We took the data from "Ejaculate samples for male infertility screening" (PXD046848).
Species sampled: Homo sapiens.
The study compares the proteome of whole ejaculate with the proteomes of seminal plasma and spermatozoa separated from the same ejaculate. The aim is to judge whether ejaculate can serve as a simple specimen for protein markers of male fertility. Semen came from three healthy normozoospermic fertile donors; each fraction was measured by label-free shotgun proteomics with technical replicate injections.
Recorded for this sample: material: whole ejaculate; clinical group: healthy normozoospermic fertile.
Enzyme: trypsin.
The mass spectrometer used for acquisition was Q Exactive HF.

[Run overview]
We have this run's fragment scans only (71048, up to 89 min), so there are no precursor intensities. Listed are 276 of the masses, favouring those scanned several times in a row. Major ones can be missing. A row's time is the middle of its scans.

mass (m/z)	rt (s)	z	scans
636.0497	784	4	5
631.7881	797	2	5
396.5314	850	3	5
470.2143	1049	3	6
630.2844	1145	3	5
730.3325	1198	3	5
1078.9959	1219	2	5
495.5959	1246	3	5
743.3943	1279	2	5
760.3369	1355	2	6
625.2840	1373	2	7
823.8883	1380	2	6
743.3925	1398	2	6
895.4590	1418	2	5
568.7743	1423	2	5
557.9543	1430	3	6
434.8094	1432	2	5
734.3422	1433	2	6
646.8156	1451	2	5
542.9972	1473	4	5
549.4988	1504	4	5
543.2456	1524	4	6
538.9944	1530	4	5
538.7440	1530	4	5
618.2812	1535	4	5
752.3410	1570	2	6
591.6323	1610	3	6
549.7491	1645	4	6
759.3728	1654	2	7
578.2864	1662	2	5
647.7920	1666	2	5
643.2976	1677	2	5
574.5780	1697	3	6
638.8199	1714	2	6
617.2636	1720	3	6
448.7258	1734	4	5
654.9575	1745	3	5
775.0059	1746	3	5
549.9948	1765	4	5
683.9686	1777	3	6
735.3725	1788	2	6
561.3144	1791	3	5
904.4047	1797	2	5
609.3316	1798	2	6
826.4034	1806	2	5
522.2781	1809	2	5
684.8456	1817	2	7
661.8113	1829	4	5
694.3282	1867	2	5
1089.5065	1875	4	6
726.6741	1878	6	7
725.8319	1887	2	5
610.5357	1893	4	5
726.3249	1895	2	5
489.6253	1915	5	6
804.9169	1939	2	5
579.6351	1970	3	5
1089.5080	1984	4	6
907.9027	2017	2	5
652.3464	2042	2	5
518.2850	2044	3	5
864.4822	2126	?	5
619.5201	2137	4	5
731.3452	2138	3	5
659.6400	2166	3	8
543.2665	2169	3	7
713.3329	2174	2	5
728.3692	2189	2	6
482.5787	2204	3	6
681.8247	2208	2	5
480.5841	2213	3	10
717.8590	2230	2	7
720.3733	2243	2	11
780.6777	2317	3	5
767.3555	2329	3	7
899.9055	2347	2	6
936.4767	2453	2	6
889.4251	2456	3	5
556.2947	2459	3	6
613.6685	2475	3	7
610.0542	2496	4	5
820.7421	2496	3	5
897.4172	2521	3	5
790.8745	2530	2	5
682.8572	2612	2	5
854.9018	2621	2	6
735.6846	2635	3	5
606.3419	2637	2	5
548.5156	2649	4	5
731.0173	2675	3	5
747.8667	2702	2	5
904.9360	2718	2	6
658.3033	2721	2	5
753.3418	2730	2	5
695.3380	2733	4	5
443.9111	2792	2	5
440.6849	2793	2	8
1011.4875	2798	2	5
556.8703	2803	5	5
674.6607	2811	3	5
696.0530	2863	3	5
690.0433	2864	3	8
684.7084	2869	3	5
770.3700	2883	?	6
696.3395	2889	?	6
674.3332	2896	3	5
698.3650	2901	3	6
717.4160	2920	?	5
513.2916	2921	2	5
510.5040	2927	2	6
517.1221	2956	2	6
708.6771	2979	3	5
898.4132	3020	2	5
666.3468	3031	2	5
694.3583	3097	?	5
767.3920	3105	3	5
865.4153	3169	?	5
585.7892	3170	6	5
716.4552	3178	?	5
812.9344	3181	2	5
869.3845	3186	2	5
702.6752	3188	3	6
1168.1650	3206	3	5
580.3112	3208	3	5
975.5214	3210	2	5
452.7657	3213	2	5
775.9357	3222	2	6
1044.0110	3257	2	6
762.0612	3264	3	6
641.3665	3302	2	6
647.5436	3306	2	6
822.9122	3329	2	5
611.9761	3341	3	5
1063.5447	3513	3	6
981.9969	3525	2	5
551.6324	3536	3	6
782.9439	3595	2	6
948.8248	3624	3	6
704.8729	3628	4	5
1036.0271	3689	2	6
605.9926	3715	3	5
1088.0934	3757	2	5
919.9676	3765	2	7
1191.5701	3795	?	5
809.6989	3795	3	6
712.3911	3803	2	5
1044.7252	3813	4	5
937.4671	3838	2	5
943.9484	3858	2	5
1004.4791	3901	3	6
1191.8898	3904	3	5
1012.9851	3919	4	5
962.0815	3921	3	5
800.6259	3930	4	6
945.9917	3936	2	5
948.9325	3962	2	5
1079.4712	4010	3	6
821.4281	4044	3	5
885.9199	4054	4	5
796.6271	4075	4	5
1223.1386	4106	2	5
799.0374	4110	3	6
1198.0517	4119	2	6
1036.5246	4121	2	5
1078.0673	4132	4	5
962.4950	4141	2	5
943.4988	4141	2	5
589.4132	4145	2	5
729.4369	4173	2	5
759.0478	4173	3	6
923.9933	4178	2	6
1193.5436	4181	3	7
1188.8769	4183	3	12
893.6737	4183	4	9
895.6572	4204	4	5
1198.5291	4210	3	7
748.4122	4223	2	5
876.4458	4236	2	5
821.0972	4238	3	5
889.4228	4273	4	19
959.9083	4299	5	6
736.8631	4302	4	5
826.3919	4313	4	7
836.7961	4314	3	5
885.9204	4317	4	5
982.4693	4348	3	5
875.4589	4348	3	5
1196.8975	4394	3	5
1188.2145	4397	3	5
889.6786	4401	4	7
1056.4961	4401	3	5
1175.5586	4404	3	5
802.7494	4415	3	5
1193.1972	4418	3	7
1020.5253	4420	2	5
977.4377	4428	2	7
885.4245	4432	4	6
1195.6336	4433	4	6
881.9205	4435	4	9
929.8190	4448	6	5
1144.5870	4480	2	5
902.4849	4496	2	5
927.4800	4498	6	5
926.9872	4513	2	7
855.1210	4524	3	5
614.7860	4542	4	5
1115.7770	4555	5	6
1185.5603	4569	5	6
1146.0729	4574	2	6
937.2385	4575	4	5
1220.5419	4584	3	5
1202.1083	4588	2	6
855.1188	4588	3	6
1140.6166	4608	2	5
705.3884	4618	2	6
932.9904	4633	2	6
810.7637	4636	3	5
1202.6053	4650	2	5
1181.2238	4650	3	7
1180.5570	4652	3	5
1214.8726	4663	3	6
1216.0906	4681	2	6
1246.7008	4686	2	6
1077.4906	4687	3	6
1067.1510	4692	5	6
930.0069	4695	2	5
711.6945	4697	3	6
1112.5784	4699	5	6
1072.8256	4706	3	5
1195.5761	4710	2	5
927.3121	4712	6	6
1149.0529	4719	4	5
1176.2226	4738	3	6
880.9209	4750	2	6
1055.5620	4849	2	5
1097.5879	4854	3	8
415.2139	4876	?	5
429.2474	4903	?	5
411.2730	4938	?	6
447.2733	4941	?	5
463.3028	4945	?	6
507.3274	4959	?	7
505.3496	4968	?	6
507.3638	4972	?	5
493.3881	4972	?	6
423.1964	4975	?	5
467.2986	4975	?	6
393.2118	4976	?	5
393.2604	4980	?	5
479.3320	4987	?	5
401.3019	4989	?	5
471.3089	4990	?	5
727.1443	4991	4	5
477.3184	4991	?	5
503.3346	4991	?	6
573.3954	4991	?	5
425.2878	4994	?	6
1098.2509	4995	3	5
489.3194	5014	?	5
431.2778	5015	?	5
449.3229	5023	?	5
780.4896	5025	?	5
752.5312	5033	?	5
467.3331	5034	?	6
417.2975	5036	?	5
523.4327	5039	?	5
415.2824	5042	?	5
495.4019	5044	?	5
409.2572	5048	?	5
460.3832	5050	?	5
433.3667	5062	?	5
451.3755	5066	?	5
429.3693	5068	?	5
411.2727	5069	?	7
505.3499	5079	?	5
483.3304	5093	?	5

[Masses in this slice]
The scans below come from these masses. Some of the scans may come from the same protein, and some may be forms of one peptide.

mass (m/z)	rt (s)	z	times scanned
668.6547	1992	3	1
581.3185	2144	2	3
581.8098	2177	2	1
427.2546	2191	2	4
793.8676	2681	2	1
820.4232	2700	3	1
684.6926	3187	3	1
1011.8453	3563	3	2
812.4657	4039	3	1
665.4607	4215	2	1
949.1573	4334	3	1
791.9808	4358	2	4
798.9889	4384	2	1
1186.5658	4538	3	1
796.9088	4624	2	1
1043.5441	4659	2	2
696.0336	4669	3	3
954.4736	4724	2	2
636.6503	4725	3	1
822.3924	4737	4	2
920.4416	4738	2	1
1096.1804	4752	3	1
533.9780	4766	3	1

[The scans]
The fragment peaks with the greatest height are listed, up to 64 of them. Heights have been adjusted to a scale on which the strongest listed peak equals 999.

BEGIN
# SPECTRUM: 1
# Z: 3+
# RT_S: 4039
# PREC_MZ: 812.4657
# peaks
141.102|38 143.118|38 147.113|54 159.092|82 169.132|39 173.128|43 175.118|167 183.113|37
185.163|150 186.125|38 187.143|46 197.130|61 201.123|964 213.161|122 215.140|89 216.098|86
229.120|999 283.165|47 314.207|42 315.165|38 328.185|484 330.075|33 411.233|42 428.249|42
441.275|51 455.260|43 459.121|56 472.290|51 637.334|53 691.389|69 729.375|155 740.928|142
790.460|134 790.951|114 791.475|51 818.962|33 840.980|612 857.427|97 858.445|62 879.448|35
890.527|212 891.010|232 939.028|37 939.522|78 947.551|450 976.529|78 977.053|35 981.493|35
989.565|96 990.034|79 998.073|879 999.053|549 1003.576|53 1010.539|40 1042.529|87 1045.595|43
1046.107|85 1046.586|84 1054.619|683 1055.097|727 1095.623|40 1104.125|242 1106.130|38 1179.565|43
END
Fragment annotation:
229.120	b2
201.123	a2
998.073	y17(2+)
1054.619	b10
840.980	y14(2+)
328.185	b3
947.551	y16(2+)
1104.125	y19(2+)
890.527	y15(2+)
175.118	y1
729.375	y6
740.928	y12(2+)
790.460	y13(2+)
213.161	int(IV)
857.427	y7
989.565	y17-NH3(2+)
215.140	int(LT)
216.098	int(TN)
1046.107	y18-NH3(2+)
939.522	y16-NH3(2+) 13C
691.389	y11(2+)
197.130	int(PV)
472.290	y4
441.275	b4
187.143	int(LT-CO)
455.260	y4-NH3
1045.595	y18-H2O(2+)
428.249	int(VLTN)
314.207	int(VLT)
1010.539	y8-NH3
1095.623	y19-NH3(2+)
169.132	int(PV-CO)
315.165	int(TNV)
939.028	y16-NH3(2+)
Proposed peptides:
1. DIVLTNVTVVQLLR[Methyl]QPC[Carbamidomethyl]PVTR (prob. 85%)
From: Glyceraldehyde-3-phosphate dehydrogenase, testis-specific (GAPDHS, O14556)

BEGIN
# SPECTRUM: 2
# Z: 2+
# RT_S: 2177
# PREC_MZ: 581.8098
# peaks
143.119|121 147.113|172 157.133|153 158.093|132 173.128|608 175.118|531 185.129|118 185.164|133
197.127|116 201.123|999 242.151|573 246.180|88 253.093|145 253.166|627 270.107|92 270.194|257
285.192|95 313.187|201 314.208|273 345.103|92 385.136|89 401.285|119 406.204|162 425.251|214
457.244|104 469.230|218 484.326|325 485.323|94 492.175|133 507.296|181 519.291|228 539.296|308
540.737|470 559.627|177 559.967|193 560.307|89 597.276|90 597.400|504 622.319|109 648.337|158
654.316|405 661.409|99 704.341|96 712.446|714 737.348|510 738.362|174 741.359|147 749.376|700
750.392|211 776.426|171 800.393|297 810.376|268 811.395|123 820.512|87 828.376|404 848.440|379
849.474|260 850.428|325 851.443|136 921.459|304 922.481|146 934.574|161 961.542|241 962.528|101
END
Fragment annotation:
242.151	b3
737.348	y6
850.428	y7
921.459	y8
313.187	b4
507.296	y4
147.113	y1
622.319	y5
285.192	a4
246.180	y2
Proposed peptides:
1. AGIALN[Deamidated]DNFVK (prob. 98%)
From: Glyceraldehyde-3-phosphate dehydrogenase, testis-specific (GAPDHS, O14556)

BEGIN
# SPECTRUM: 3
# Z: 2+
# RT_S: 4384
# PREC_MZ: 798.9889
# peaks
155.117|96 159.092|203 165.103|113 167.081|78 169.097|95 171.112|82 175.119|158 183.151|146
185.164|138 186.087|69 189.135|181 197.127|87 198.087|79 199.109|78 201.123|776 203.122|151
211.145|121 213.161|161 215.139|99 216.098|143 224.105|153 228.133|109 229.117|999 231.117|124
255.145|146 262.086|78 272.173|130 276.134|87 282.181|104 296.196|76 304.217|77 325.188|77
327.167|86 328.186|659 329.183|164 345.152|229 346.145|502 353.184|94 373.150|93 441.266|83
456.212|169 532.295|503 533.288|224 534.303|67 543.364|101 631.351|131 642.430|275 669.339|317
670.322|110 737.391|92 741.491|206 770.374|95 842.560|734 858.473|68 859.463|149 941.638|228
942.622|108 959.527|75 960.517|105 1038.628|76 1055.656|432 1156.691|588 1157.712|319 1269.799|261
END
Against scan 1, the neutral mass is about 838.41 Da lighter. The peaks in common include that scan's b2, b3 and b4.
Fragment annotation:
229.117	b2
201.123	a2
842.560	y7
328.186	b3
1156.691	y10
1055.656	y9
642.430	y5
1269.799	y11
741.491	y6
189.135	y1
329.183	int(LTN)
213.161	int(IV)
216.098	int(TN)
185.164	int(IV-CO)
228.133	int(VQ)
543.364	y4
215.139	int(LT)
197.127	int(LT-H2O)
441.266	b4
198.087	int(TN-H2O)
1038.628	y9-NH3
Proposed peptides:
1. DIVLTNVTVVQLLR[Methyl] (prob. 85%)
From: Glyceraldehyde-3-phosphate dehydrogenase, testis-specific (GAPDHS, O14556)

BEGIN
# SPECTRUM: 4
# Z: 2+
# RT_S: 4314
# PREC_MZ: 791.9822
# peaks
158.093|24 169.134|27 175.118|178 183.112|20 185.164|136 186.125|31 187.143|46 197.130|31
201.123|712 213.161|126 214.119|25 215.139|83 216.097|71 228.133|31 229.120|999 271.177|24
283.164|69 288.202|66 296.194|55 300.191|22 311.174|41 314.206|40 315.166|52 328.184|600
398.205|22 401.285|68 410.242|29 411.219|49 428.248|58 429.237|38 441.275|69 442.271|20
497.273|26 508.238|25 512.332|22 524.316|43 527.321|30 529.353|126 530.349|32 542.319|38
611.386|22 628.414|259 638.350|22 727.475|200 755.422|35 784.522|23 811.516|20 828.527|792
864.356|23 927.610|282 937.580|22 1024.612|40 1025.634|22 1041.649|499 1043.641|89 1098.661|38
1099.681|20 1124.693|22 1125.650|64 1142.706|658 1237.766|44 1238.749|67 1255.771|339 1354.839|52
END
Relative to scan 3, the neutral mass is about 14.01 Da lighter. The peaks in common include scan 3's b2, b3 and b4. Moved by the same mass: that scan's y1 to 175.118, y4 to 529.353, y5 to 628.414, y6 to 727.475, y9 to 1041.649.
Fragment annotation:
229.120	b2
828.527	y7
201.123	a2
1142.706	y10
328.184	b3
1041.649	y9
1255.771	y11
927.610	y8
628.414	y5
727.475	y6
175.118	y1
185.164	int(IV-CO)
213.161	int(IV)
529.353	y4
215.139	int(LT)
216.097	int(TN)
441.275	b4
401.285	y3
1238.749	y11-NH3
288.202	y2
1125.650	y10-NH3
428.248	int(VLTN)
296.194	int(VLT-H2O)
1354.839	y12
315.166	int(TNV)
187.143	int(LT-CO)
1237.766	y11-H2O
524.316	b5-H2O
1024.612	y9-NH3
314.206	int(VLT)
542.319	b5
755.422	b7
228.133	int(VQ)
197.130	int(LT-H2O)
186.125	int(NV-CO)
214.119	int(NV)
271.177	y2-NH3
158.093	y1-NH3
1124.693	y10-H2O
638.350	b6-H2O
611.386	y5-NH3
300.191	a3
811.516	y7-NH3
Proposed peptides:
1. DIVLTNVTVVQLLR (prob. 99%)
From: Glyceraldehyde-3-phosphate dehydrogenase, testis-specific (GAPDHS, O14556)

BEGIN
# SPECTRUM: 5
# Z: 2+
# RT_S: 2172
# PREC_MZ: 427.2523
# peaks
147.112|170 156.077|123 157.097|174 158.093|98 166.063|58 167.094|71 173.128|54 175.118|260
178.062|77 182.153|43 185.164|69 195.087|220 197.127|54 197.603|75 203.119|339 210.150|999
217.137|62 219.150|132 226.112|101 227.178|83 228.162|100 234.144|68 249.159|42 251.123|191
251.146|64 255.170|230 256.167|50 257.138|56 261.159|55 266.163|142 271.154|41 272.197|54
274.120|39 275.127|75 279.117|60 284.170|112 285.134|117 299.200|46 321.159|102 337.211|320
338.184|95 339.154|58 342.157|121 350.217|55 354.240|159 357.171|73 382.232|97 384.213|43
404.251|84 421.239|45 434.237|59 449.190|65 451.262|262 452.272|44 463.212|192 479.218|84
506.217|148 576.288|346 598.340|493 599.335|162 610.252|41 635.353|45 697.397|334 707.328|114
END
Fragment annotation:
598.340	y4
697.397	y5
451.262	y3
175.118	y1
157.097	b2
321.159	y2-NH3
158.093	y1-NH3
338.184	y2
434.237	y3-NH3
256.167	b3
Proposed peptides:
1. GVVFLYR (prob. 99%)
From: Brevican core protein (BCAN, Q96GW7)

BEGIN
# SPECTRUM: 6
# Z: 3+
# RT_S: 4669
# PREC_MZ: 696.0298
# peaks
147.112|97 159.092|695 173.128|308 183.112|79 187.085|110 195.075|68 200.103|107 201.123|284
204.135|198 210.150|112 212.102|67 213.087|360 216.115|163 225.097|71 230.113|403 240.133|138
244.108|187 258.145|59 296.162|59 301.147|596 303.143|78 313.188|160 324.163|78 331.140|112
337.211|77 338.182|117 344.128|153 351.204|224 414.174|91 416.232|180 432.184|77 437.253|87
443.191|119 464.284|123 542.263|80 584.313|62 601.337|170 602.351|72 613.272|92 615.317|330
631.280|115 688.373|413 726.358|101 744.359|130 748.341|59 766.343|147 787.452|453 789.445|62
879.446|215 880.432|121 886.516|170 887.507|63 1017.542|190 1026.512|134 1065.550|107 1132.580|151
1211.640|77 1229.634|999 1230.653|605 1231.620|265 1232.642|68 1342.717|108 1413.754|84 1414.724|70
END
Fragment annotation:
1229.634	y11
159.092	immonium W
787.452	y7
688.373	y6
230.113	int(TQ)
213.087	int(PD)
615.317	y11(2+)
173.128	a2
201.123	b2
351.204	y3
204.135	y2
1017.542	y9
244.108	int(GW)
886.516	y8
601.337	y5
313.188	int(QAL)
344.128	int(PDM)
1132.580	y10
240.133	b3-H2O
744.359	b7
464.284	y4
338.182	int(SHL)
331.140	int(SGW)
1342.717	y12
200.103	int(QA)
726.358	b7-H2O
147.112	y1
437.253	int(VSHL)
1413.754	y13
542.263	int(PDMVV)
183.112	b2-H2O
432.184	int(SGWT)
1211.640	y11-H2O
225.097	int(SH)
212.102	int(TQ-H2O)
584.313	y5-NH3
258.145	b3
Proposed peptides:
1. ISGWTQALPDMVVSHLFGK (prob. 99%)
From: Protein NDRG1 (NDRG1, Q92597)

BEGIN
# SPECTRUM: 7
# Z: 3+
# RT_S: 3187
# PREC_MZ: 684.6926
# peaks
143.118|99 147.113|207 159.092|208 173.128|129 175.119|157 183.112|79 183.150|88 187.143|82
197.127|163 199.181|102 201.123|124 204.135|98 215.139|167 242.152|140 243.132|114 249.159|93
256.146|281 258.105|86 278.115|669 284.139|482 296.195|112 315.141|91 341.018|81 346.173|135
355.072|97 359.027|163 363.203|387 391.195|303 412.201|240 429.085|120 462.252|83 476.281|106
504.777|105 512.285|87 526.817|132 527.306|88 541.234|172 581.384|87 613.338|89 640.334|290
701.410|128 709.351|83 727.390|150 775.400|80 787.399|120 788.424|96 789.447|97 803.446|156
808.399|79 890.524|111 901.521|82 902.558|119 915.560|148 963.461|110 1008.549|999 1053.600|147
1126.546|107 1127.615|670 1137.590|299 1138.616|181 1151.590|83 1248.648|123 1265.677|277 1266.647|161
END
Fragment annotation:
1008.549	y9
278.115	b3
363.203	a4
391.195	b4
1137.590	y10
1265.677	y11
159.092	immonium W
541.234	int(PWQE)
175.119	y1
727.390	y6
1248.648	y11-NH3
787.399	b7
504.777	y9(2+)
613.338	y5
512.285	y4
Proposed peptides:
1. GGYILPWQEPALNTHLSR (prob. 99%)
From: Maltase-glucoamylase (MGAM, O43451)

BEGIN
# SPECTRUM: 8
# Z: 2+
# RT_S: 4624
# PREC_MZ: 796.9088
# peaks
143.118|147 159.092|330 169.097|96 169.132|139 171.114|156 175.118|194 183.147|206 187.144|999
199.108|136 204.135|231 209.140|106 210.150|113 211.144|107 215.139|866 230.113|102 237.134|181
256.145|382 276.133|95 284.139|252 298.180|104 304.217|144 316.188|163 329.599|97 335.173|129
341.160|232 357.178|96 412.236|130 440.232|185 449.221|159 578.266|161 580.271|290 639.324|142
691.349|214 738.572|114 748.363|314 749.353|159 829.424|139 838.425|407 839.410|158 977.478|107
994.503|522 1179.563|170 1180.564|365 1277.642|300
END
Fragment annotation:
187.144	a2
215.139	b2
994.503	y9
838.425	y7
256.145	int(PW-CO)
1180.564	y10
159.092	immonium W
1277.642	y11
284.139	int(PW)
341.160	int(PWG)
204.135	y2
691.349	y6
440.232	int(PWGV)
316.188	b3
578.266	y5
449.221	y4
171.114	int(TP-CO)
639.324	y11(2+)
199.108	int(TP)
335.173	y3
977.478	y9-NH3
298.180	b3-H2O
357.178	int(LEN)
Proposed peptides:
1. TLTPWGVFLENMGK (prob. 99%)
From: Contactin-associated protein-like 2 (CNTNAP2, Q9UHC6)

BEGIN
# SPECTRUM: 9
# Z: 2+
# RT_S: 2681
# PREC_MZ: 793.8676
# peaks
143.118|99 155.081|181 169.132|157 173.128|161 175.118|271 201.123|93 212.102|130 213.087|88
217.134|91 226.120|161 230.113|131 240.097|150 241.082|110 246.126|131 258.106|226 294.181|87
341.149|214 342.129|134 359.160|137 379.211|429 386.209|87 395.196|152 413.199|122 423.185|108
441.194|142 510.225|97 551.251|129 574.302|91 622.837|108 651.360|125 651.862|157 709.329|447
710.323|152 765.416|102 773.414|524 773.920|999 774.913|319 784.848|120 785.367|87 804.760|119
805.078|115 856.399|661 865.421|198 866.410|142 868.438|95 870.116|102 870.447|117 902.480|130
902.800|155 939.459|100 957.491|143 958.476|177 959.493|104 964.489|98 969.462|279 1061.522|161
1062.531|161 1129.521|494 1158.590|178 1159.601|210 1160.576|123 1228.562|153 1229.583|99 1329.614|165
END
Fragment annotation:
856.399	y8
1129.521	y10
709.329	y7
379.211	y3
969.462	y9
175.118	y1
258.106	b2
341.149	b3-H2O
1329.614	y12
1228.562	y11
240.097	b2-H2O
441.194	b4-NH3
359.160	b3
342.129	b3-NH3
230.113	a2
551.251	y5
784.848	precursor-H2O(2+)
241.082	b2-NH3
785.367	precursor-NH3(2+)
Proposed peptides:
1. QETVC[Carbamidomethyl]IFGTGDFGR (prob. 99%)
From: Metalloreductase STEAP4 (STEAP4, Q687X5)

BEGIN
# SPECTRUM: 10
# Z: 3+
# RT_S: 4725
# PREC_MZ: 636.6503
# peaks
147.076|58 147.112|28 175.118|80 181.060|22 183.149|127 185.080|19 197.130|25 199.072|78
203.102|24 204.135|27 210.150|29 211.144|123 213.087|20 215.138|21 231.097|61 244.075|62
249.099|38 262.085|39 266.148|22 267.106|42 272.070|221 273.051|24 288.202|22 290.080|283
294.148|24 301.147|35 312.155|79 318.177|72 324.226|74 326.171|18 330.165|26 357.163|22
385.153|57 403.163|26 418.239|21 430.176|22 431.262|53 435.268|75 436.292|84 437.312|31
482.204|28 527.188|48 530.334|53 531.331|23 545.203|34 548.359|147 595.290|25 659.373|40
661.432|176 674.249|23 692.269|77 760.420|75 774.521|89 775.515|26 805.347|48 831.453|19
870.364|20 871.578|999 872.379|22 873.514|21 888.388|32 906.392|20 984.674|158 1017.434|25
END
Fragment annotation:
692.269	b5
760.420	y7
318.177	y3
431.262	y4
530.334	y5
805.347	b6
527.188	b4-H2O
267.106	b2
659.373	y6
249.099	b2-H2O
301.147	y3-NH3
545.203	b4
888.388	b7-H2O
147.112	y1
204.135	y2
1017.434	b8-H2O
674.249	b5-H2O
430.176	b3
873.514	y8
906.392	b7
Proposed peptides:
1. EHYDFLTELTEVLNGK (prob. 99%)
From: Metalloreductase STEAP4 (STEAP4, Q687X5)
Probable co-eluting peptide: EC[Carbamidomethyl]LPLIIFLR, charge 2, m/z 637.37; its peaks: y1 175.118, y2 288.202, b2 290.080, b3 403.163, y4 548.359, y6 774.521, y7 871.578

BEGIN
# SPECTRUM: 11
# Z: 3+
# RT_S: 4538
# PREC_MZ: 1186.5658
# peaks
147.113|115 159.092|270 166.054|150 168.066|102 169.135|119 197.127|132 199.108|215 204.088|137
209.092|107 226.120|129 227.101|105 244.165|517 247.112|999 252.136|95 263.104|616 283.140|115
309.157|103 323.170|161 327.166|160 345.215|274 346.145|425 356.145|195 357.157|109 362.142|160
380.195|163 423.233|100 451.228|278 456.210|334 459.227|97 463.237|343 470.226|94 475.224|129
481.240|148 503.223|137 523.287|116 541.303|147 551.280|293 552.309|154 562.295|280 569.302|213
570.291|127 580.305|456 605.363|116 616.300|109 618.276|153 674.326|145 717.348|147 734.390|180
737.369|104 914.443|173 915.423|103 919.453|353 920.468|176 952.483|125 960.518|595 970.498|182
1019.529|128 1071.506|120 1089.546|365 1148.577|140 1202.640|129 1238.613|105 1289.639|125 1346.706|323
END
Fragment annotation: none made
Proposed peptides: unidentified

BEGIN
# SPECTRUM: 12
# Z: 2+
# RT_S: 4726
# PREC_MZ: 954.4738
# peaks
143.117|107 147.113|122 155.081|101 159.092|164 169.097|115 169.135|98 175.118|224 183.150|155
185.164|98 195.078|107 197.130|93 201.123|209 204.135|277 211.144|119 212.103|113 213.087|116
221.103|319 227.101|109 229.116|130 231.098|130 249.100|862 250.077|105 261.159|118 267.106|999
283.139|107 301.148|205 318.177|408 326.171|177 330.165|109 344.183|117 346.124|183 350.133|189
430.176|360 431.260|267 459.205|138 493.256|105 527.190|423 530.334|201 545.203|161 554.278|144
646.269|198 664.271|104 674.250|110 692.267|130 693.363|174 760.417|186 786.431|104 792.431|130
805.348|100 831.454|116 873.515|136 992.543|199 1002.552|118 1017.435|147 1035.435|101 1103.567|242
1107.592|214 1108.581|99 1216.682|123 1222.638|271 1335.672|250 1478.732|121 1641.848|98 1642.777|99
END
Same neutral mass as scan 10, at another charge and at about the same time. Recurring here: that scan's b6, y1, y2, y3, y4, y5, y7 and y8.
Fragment annotation:
267.106	b2
249.100	b2-H2O
527.190	b4-H2O
318.177	y3
430.176	b3
204.135	y2
431.260	y4
301.148	y3-NH3
530.334	y5
760.417	y7
326.171	int(LTE-H2O)
545.203	b4
1017.435	b8-H2O
873.515	y8
692.267	b5
231.098	int(TE)
1216.682	y11
147.113	y1
1002.552	y9
261.159	int(FL)
344.183	int(LTE)
213.087	int(TE-H2O)
674.250	b5-H2O
330.165	int(TEV)
493.256	y9-NH3(2+)
664.271	a5
1035.435	b8
805.348	b6
1641.848	y14
Proposed peptides:
1. EHYDFLTELTEVLNGK (prob. 99%)
From: Metalloreductase STEAP4 (STEAP4, Q687X5)

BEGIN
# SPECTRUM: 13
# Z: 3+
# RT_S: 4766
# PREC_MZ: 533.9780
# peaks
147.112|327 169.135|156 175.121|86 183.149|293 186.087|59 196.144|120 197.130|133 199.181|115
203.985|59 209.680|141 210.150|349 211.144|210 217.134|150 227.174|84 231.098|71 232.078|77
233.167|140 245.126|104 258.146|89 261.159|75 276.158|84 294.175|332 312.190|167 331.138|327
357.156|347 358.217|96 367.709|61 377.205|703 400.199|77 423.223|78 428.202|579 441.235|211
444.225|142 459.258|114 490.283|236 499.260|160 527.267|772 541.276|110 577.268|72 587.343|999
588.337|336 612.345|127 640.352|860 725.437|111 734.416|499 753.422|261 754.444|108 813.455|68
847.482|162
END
Fragment annotation:
587.343	y5
640.352	b6
527.267	b5
377.205	y3
428.202	b4
734.416	y6
357.156	b3
294.175	y5(2+)
147.112	y1
183.149	int(PI-CO)
753.422	b7
490.283	y4
441.235	int(PITE)
211.144	int(PI)
847.482	y7
169.135	a2
233.167	int(LF-CO)
197.130	b2
199.181	int(LL-CO)
725.437	a7
358.217	int(LFP)
258.146	y2-H2O
227.174	int(LL)
276.158	y2
232.078	int(C[Carbamidomethyl]A)
261.159	int(LF)
231.098	int(TE)
367.709	y6(2+)
Proposed peptides:
1. PVC[Carbamidomethyl]AVLLLFPITEK (prob. 99%)
From: Ubiquitin carboxyl-terminal hydrolase isozyme L3 (UCHL3, P15374)

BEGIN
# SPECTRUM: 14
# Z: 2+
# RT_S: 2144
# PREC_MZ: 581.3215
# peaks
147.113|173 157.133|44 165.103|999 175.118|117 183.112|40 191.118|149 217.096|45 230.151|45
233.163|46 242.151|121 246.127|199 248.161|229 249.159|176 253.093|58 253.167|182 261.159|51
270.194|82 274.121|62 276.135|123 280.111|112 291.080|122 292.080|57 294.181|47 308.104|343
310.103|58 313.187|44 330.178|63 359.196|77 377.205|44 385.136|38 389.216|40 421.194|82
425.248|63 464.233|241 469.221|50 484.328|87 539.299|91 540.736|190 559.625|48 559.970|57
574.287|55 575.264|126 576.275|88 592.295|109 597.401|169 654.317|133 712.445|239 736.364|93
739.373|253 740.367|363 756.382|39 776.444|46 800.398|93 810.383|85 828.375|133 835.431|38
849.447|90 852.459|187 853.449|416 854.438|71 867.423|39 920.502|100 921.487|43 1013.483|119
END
Compared with scan 2, this peptide measures about 0.98 Da lighter. The peaks in common include scan 2's b3, b4 and y1. Shifted by that mass: that scan's y6 to 736.364, y7 to 849.447.
Fragment annotation:
147.113	y1
242.151	b3
736.364	y6
849.447	y7
313.187	b4
Proposed peptides:
1. AGIALNDNFVK (prob. 90%)
From: Glyceraldehyde-3-phosphate dehydrogenase, testis-specific (GAPDHS, O14556)
Probable co-eluting peptide: FC[Carbamidomethyl]LFQSETK, charge 2, m/z 580.28; its peaks: y2 248.161, b2 308.104, y3 377.205, b3 421.194, y4 464.233, y5 592.295

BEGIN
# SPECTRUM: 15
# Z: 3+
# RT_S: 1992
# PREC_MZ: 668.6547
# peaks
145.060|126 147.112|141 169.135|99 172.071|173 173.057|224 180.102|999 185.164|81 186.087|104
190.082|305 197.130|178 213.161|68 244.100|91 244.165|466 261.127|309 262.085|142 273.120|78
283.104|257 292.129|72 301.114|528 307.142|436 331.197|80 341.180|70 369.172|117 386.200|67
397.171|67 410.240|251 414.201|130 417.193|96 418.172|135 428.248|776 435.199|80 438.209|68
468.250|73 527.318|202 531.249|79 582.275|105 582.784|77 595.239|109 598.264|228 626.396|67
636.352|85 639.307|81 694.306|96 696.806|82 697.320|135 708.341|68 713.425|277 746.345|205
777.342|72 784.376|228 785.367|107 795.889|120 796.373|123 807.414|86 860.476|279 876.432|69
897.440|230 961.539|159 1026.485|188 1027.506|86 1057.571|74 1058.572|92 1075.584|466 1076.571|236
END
Fragment annotation:
301.114	b3
307.142	y2
283.104	b3-H2O
897.440	y7
784.376	y6
598.264	y4
173.057	b2
746.345	y12(2+)
1026.485	y8
147.112	y1
418.172	y3-NH3
697.320	y5
414.201	b4
145.060	a2
795.889	y13(2+)
785.367	b14(2+)
582.275	y9(2+)
696.806	y11(2+)
639.307	y10(2+)
435.199	y3
273.120	a3
386.200	a4
397.171	b4-NH3
Proposed peptides:
1. N[Deamidated]GQLVVDNHEISVYQC[Carbamidomethyl]K (prob. 85%)
2. NGQ[Deamidated]LVVDNHEISVYQC[Carbamidomethyl]K (prob. 10%)
These differ only in where the modification sits.
From: Glyceraldehyde-3-phosphate dehydrogenase, testis-specific (GAPDHS, O14556)

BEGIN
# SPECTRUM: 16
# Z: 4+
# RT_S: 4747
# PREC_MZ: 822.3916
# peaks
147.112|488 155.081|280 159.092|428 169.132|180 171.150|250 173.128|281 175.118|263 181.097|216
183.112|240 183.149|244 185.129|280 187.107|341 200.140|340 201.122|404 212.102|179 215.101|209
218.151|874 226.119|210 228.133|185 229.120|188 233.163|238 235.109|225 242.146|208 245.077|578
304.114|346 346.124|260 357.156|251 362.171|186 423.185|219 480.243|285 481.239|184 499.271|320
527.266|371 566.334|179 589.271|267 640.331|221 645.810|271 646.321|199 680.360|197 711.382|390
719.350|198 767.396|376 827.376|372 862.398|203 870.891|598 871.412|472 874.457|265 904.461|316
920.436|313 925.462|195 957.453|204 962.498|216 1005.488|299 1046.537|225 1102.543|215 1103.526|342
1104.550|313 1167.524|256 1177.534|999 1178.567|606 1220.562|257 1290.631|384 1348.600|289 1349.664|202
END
Fragment annotation:
1177.534	y11
218.151	y2
870.891	y16(2+)
245.077	int(ED)
147.112	y1
201.122	y2-NH3
711.382	b8
1290.631	y12
767.396	y7
827.376	y15(2+)
527.266	b6
304.114	int(STD)
187.107	int(VS)
200.140	y2-H2O
499.271	a6
904.461	y8
1104.550	b11
920.436	y17(2+)
1005.488	y9
1348.600	b13
480.243	y4
155.081	b2
185.129	int(LA)
645.810	y12(2+)
589.271	y11(2+)
874.457	b9
346.124	int(TED)
357.156	b4
235.109	int(AY)
862.398	y16-NH3(2+)
719.350	y13(2+)
680.360	y6
229.120	int(EV)
Proposed peptides:
1. GPMAGILAYTEDEVVSTDFLGDTHSSIFDAK (prob. 99%)
From: Glyceraldehyde-3-phosphate dehydrogenase, testis-specific (GAPDHS, O14556)

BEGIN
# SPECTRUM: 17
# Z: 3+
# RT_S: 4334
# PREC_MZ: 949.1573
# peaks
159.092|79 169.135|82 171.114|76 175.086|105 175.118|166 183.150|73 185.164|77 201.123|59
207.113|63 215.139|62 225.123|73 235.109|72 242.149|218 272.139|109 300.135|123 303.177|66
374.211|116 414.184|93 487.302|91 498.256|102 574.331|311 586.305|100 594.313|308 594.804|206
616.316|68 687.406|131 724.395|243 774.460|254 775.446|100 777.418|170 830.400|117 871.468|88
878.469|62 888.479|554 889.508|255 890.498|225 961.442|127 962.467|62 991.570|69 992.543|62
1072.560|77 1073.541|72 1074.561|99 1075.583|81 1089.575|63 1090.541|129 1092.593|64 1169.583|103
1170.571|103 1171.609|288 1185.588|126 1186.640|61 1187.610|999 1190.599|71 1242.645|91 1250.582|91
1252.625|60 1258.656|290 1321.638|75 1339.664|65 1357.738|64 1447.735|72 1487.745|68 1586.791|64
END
Fragment annotation: none made
Proposed peptides: not identified

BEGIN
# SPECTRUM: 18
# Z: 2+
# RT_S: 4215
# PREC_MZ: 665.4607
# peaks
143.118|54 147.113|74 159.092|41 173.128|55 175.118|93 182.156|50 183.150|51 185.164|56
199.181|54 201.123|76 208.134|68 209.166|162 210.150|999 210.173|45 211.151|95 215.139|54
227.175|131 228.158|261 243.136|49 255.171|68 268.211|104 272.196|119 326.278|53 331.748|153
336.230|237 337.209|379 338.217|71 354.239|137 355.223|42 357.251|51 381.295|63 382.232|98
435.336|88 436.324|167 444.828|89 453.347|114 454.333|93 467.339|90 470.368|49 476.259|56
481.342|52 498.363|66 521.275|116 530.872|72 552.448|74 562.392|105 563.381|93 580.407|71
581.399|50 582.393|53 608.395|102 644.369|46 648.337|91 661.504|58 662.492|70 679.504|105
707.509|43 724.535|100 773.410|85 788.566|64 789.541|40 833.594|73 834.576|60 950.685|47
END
Fragment annotation: none made
Proposed peptides: not identified

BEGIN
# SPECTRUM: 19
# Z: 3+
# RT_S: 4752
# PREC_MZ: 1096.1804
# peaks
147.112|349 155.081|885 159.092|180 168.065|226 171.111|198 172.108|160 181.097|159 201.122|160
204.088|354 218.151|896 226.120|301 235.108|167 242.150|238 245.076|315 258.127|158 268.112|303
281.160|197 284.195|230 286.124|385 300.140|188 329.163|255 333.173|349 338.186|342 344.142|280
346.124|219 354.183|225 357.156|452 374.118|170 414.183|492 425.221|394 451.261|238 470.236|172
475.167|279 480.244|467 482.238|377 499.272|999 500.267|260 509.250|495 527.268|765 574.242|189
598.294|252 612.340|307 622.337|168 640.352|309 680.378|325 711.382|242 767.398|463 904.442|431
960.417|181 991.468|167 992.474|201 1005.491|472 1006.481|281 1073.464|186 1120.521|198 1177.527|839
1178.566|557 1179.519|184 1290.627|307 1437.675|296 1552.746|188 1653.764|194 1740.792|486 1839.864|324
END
Same neutral mass as scan 16, at another charge and at about the same time. Recurring here: scan 16's y1, y2, y4, y7, y8, y9, y11 and y12.
Fragment annotation:
218.151	y2
155.081	b2
1177.527	y11
527.268	b6
509.250	b6-H2O
414.183	b5
1740.792	y16
1005.491	y9
480.244	y4
767.398	y7
357.156	b4
904.442	y8
286.124	b3
333.173	y3
147.112	y1
1839.864	y17
245.076	int(ED)
640.352	b7
1290.627	y12
268.112	b3-H2O
1437.675	y13
344.142	int(DEV)
475.167	int(TEDE)
329.163	a4
711.382	b8
242.150	int(AGI)
284.195	int(GIL)
346.124	int(TED)
1120.521	y10
171.111	int(GI)
1653.764	y15
1552.746	y14
374.118	int(EDE)
622.337	b7-H2O
235.108	int(AY)
201.122	y2-NH3
258.127	a3
Proposed peptides:
1. GPMAGILAYTEDEVVSTDFLGDTHSSIFDAK (prob. 90%)
From: Glyceraldehyde-3-phosphate dehydrogenase, testis-specific (GAPDHS, O14556)

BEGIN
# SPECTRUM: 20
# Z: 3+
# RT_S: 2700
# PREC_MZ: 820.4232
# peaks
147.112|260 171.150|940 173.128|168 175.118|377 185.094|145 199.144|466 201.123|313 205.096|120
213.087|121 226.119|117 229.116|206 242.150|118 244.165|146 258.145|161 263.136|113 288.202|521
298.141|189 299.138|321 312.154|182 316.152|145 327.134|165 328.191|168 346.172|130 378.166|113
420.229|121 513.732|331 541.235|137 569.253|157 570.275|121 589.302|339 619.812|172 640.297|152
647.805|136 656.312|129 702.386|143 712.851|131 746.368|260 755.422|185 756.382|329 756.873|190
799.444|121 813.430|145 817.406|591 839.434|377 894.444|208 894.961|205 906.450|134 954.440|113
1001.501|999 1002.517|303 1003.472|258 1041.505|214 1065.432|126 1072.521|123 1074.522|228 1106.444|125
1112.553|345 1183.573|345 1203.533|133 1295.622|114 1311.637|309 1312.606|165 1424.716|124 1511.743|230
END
Fragment annotation:
171.150	a2
817.406	b8-H2O
199.144	b2
839.434	y8
175.118	y1
1183.573	y12
1112.553	y11
589.302	y6
756.382	y15(2+)
1311.637	y13
1511.743	y15
1041.505	y10
894.444	y17(2+)
328.191	b3
258.145	int(TGV)
702.386	y7
647.805	y13-NH3(2+)
656.312	y13(2+)
1424.716	y14
420.229	y8(2+)
Proposed peptides:
1. VVESTGVYLSIQAASDHISAGAQR (prob. 99%)
From: Glyceraldehyde-3-phosphate dehydrogenase, testis-specific (GAPDHS, O14556)

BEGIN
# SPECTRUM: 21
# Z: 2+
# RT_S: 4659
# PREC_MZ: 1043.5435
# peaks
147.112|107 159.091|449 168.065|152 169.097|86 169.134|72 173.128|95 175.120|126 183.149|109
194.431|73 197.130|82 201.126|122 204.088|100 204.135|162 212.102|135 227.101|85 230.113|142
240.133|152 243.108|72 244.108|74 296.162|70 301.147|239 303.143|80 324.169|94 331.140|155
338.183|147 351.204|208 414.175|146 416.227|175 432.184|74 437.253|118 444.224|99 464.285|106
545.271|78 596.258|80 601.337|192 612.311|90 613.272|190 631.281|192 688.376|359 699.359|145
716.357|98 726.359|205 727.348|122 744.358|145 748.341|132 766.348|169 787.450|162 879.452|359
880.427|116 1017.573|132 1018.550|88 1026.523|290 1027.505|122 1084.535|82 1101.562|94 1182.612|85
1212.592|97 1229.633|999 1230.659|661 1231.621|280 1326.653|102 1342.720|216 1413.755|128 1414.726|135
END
The same neutral mass as scan 6, at another charge and at about the same time. The peaks in common include scan 6's y3, y4, y5, y6, y7, y11, y12 and y13.
Fragment annotation:
1229.633	y11
159.091	immonium W
688.376	y6
1342.720	y12
351.204	y3
726.359	b7-H2O
601.337	y5
416.227	a4
204.135	y2
787.450	y7
331.140	int(SGW)
240.133	b3-H2O
338.183	int(SHL)
744.358	b7
230.113	int(TQ)
212.102	int(TQ-H2O)
1017.573	y9
1413.755	y13
201.126	b2
727.348	b7-NH3
437.253	int(VSHL)
147.112	y1
464.285	y4
444.224	b4
1212.592	y11-NH3
173.128	a2
324.169	int(VSH)
545.271	b5
432.184	int(SGWT)
244.108	int(GW)
Proposed peptides:
1. ISGWTQALPDMVVSHLFGK (prob. 99%)
From: Protein NDRG1 (NDRG1, Q92597)

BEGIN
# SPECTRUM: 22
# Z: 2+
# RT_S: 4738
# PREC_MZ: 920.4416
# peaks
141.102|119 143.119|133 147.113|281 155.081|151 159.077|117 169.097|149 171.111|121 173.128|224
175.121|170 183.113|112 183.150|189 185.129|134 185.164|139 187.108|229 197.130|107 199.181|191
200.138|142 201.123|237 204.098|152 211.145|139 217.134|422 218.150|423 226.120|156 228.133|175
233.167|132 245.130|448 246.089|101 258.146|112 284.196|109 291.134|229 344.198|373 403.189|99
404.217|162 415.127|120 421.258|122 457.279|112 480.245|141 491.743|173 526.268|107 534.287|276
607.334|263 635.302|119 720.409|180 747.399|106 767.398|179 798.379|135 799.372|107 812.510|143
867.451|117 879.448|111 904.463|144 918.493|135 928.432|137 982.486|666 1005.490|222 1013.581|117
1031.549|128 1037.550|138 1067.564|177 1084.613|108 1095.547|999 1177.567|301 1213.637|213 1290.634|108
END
Against scan 19, the neutral mass is about 1446.65 Da lighter. The peaks in common include scan 19's y1, y2, y4, y7, y9 and y12.
Fragment annotation:
218.150	y2
1177.567	y11
147.113	y1
201.123	y2-NH3
187.108	b2
1005.490	y9
767.398	y7
169.097	b2-H2O
904.463	y8
200.138	y2-H2O
480.245	y4
1290.634	y12
403.189	b4
Proposed peptides:
1. VSTDFLGDTHSSIFDAK (prob. 99%)
From: Glyceraldehyde-3-phosphate dehydrogenase, testis-specific (GAPDHS, O14556)

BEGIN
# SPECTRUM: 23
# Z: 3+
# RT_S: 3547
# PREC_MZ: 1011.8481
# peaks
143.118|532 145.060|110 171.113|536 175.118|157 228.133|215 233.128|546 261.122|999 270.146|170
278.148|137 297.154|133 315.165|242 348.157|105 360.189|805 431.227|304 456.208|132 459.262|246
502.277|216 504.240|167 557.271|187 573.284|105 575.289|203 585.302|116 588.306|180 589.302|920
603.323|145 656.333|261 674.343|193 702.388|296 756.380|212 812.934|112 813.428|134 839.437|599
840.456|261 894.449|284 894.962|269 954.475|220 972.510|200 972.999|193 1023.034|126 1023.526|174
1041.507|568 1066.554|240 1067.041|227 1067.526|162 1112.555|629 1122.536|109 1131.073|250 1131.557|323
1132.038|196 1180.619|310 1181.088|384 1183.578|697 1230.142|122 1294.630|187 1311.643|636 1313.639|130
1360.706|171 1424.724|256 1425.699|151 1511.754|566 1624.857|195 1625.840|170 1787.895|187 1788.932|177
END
Against scan 20, this peptide measures about 574.27 Da heavier. Shared peaks include scan 20's y10, y11, y12, y13, y14, y15, y15(2+) and y17(2+).
Fragment annotation:
261.122	int(PY)
589.302	y6
360.189	int(PYV)
1183.578	y12
1311.643	y13
1112.555	y11
839.437	y8
1041.507	y10
1511.754	y15
233.128	int(PY-CO)
171.113	b2
143.118	a2
1180.619	y23(2+)
702.388	y7
894.449	y17(2+)
656.333	y13(2+)
1424.724	y14
1131.073	y22(2+)
459.262	int(PYVV)
315.165	b4
1066.554	y21(2+)
954.475	y9
502.277	y5
228.133	b3
756.380	y15(2+)
575.289	b6
972.510	y19(2+)
1624.857	y16
674.343	b7
1787.895	y17
557.271	b6-H2O
1294.630	y13-NH3
588.306	int(PYVVE)
175.118	y1
297.154	b4-H2O
1023.034	y20(2+)
1230.142	y24(2+)
812.934	y16(2+)
145.060	int(GS)
1122.536	y22-NH3(2+)
348.157	int(SPY)
Proposed peptides:
1. AVGSPYVVESTGVYLSIQAASDHISAGAQR (prob. 99%)
From: Glyceraldehyde-3-phosphate dehydrogenase, testis-specific (GAPDHS, O14556)

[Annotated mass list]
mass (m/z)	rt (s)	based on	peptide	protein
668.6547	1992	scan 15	N[Deamidated]GQLVVDNHEISVYQC[Carbamidomethyl]K (site uncertain)	GAPDHS
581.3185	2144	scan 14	AGIALNDNFVK	GAPDHS
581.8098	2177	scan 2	AGIALN[Deamidated]DNFVK	GAPDHS
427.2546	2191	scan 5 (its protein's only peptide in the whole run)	GVVFLYR	BCAN (rests on one peptide)
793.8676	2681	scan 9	QETVC[Carbamidomethyl]IFGTGDFGR	STEAP4
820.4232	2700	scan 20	VVESTGVYLSIQAASDHISAGAQR	GAPDHS
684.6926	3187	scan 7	GGYILPWQEPALNTHLSR	MGAM
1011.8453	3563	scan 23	AVGSPYVVESTGVYLSIQAASDHISAGAQR	GAPDHS
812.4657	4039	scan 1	DIVLTNVTVVQLLR[Methyl]QPC[Carbamidomethyl]PVTR	GAPDHS
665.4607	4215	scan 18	unknown	-
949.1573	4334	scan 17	unknown	-
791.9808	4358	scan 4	DIVLTNVTVVQLLR	GAPDHS
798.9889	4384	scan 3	DIVLTNVTVVQLLR[Methyl]	GAPDHS
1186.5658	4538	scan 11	unknown	-
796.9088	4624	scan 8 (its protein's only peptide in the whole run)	TLTPWGVFLENMGK	CNTNAP2 (rests on one peptide)
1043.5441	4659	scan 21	ISGWTQALPDMVVSHLFGK	NDRG1
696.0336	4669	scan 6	ISGWTQALPDMVVSHLFGK	NDRG1
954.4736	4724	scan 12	EHYDFLTELTEVLNGK	STEAP4
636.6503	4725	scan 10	EHYDFLTELTEVLNGK	STEAP4
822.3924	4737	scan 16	GPMAGILAYTEDEVVSTDFLGDTHSSIFDAK	GAPDHS
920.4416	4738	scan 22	VSTDFLGDTHSSIFDAK	GAPDHS
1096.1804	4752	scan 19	GPMAGILAYTEDEVVSTDFLGDTHSSIFDAK	GAPDHS
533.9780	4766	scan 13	PVC[Carbamidomethyl]AVLLLFPITEK	UCHL3

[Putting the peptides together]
- Scans 1, 2, 3, 4, 14, 15, 16, 19, 20, 22 and 23: 8 peptides of Glyceraldehyde-3-phosphate dehydrogenase, testis-specific (GAPDHS, O14556). These scans cover residues 5-25, 135-151, 160-189 and 340-381 of its 408 residues.
- Scans 9, 10 and 12: 2 peptides of Metalloreductase STEAP4 (STEAP4, Q687X5). These scans cover residues 19-32 and 84-99 of its 459 residues.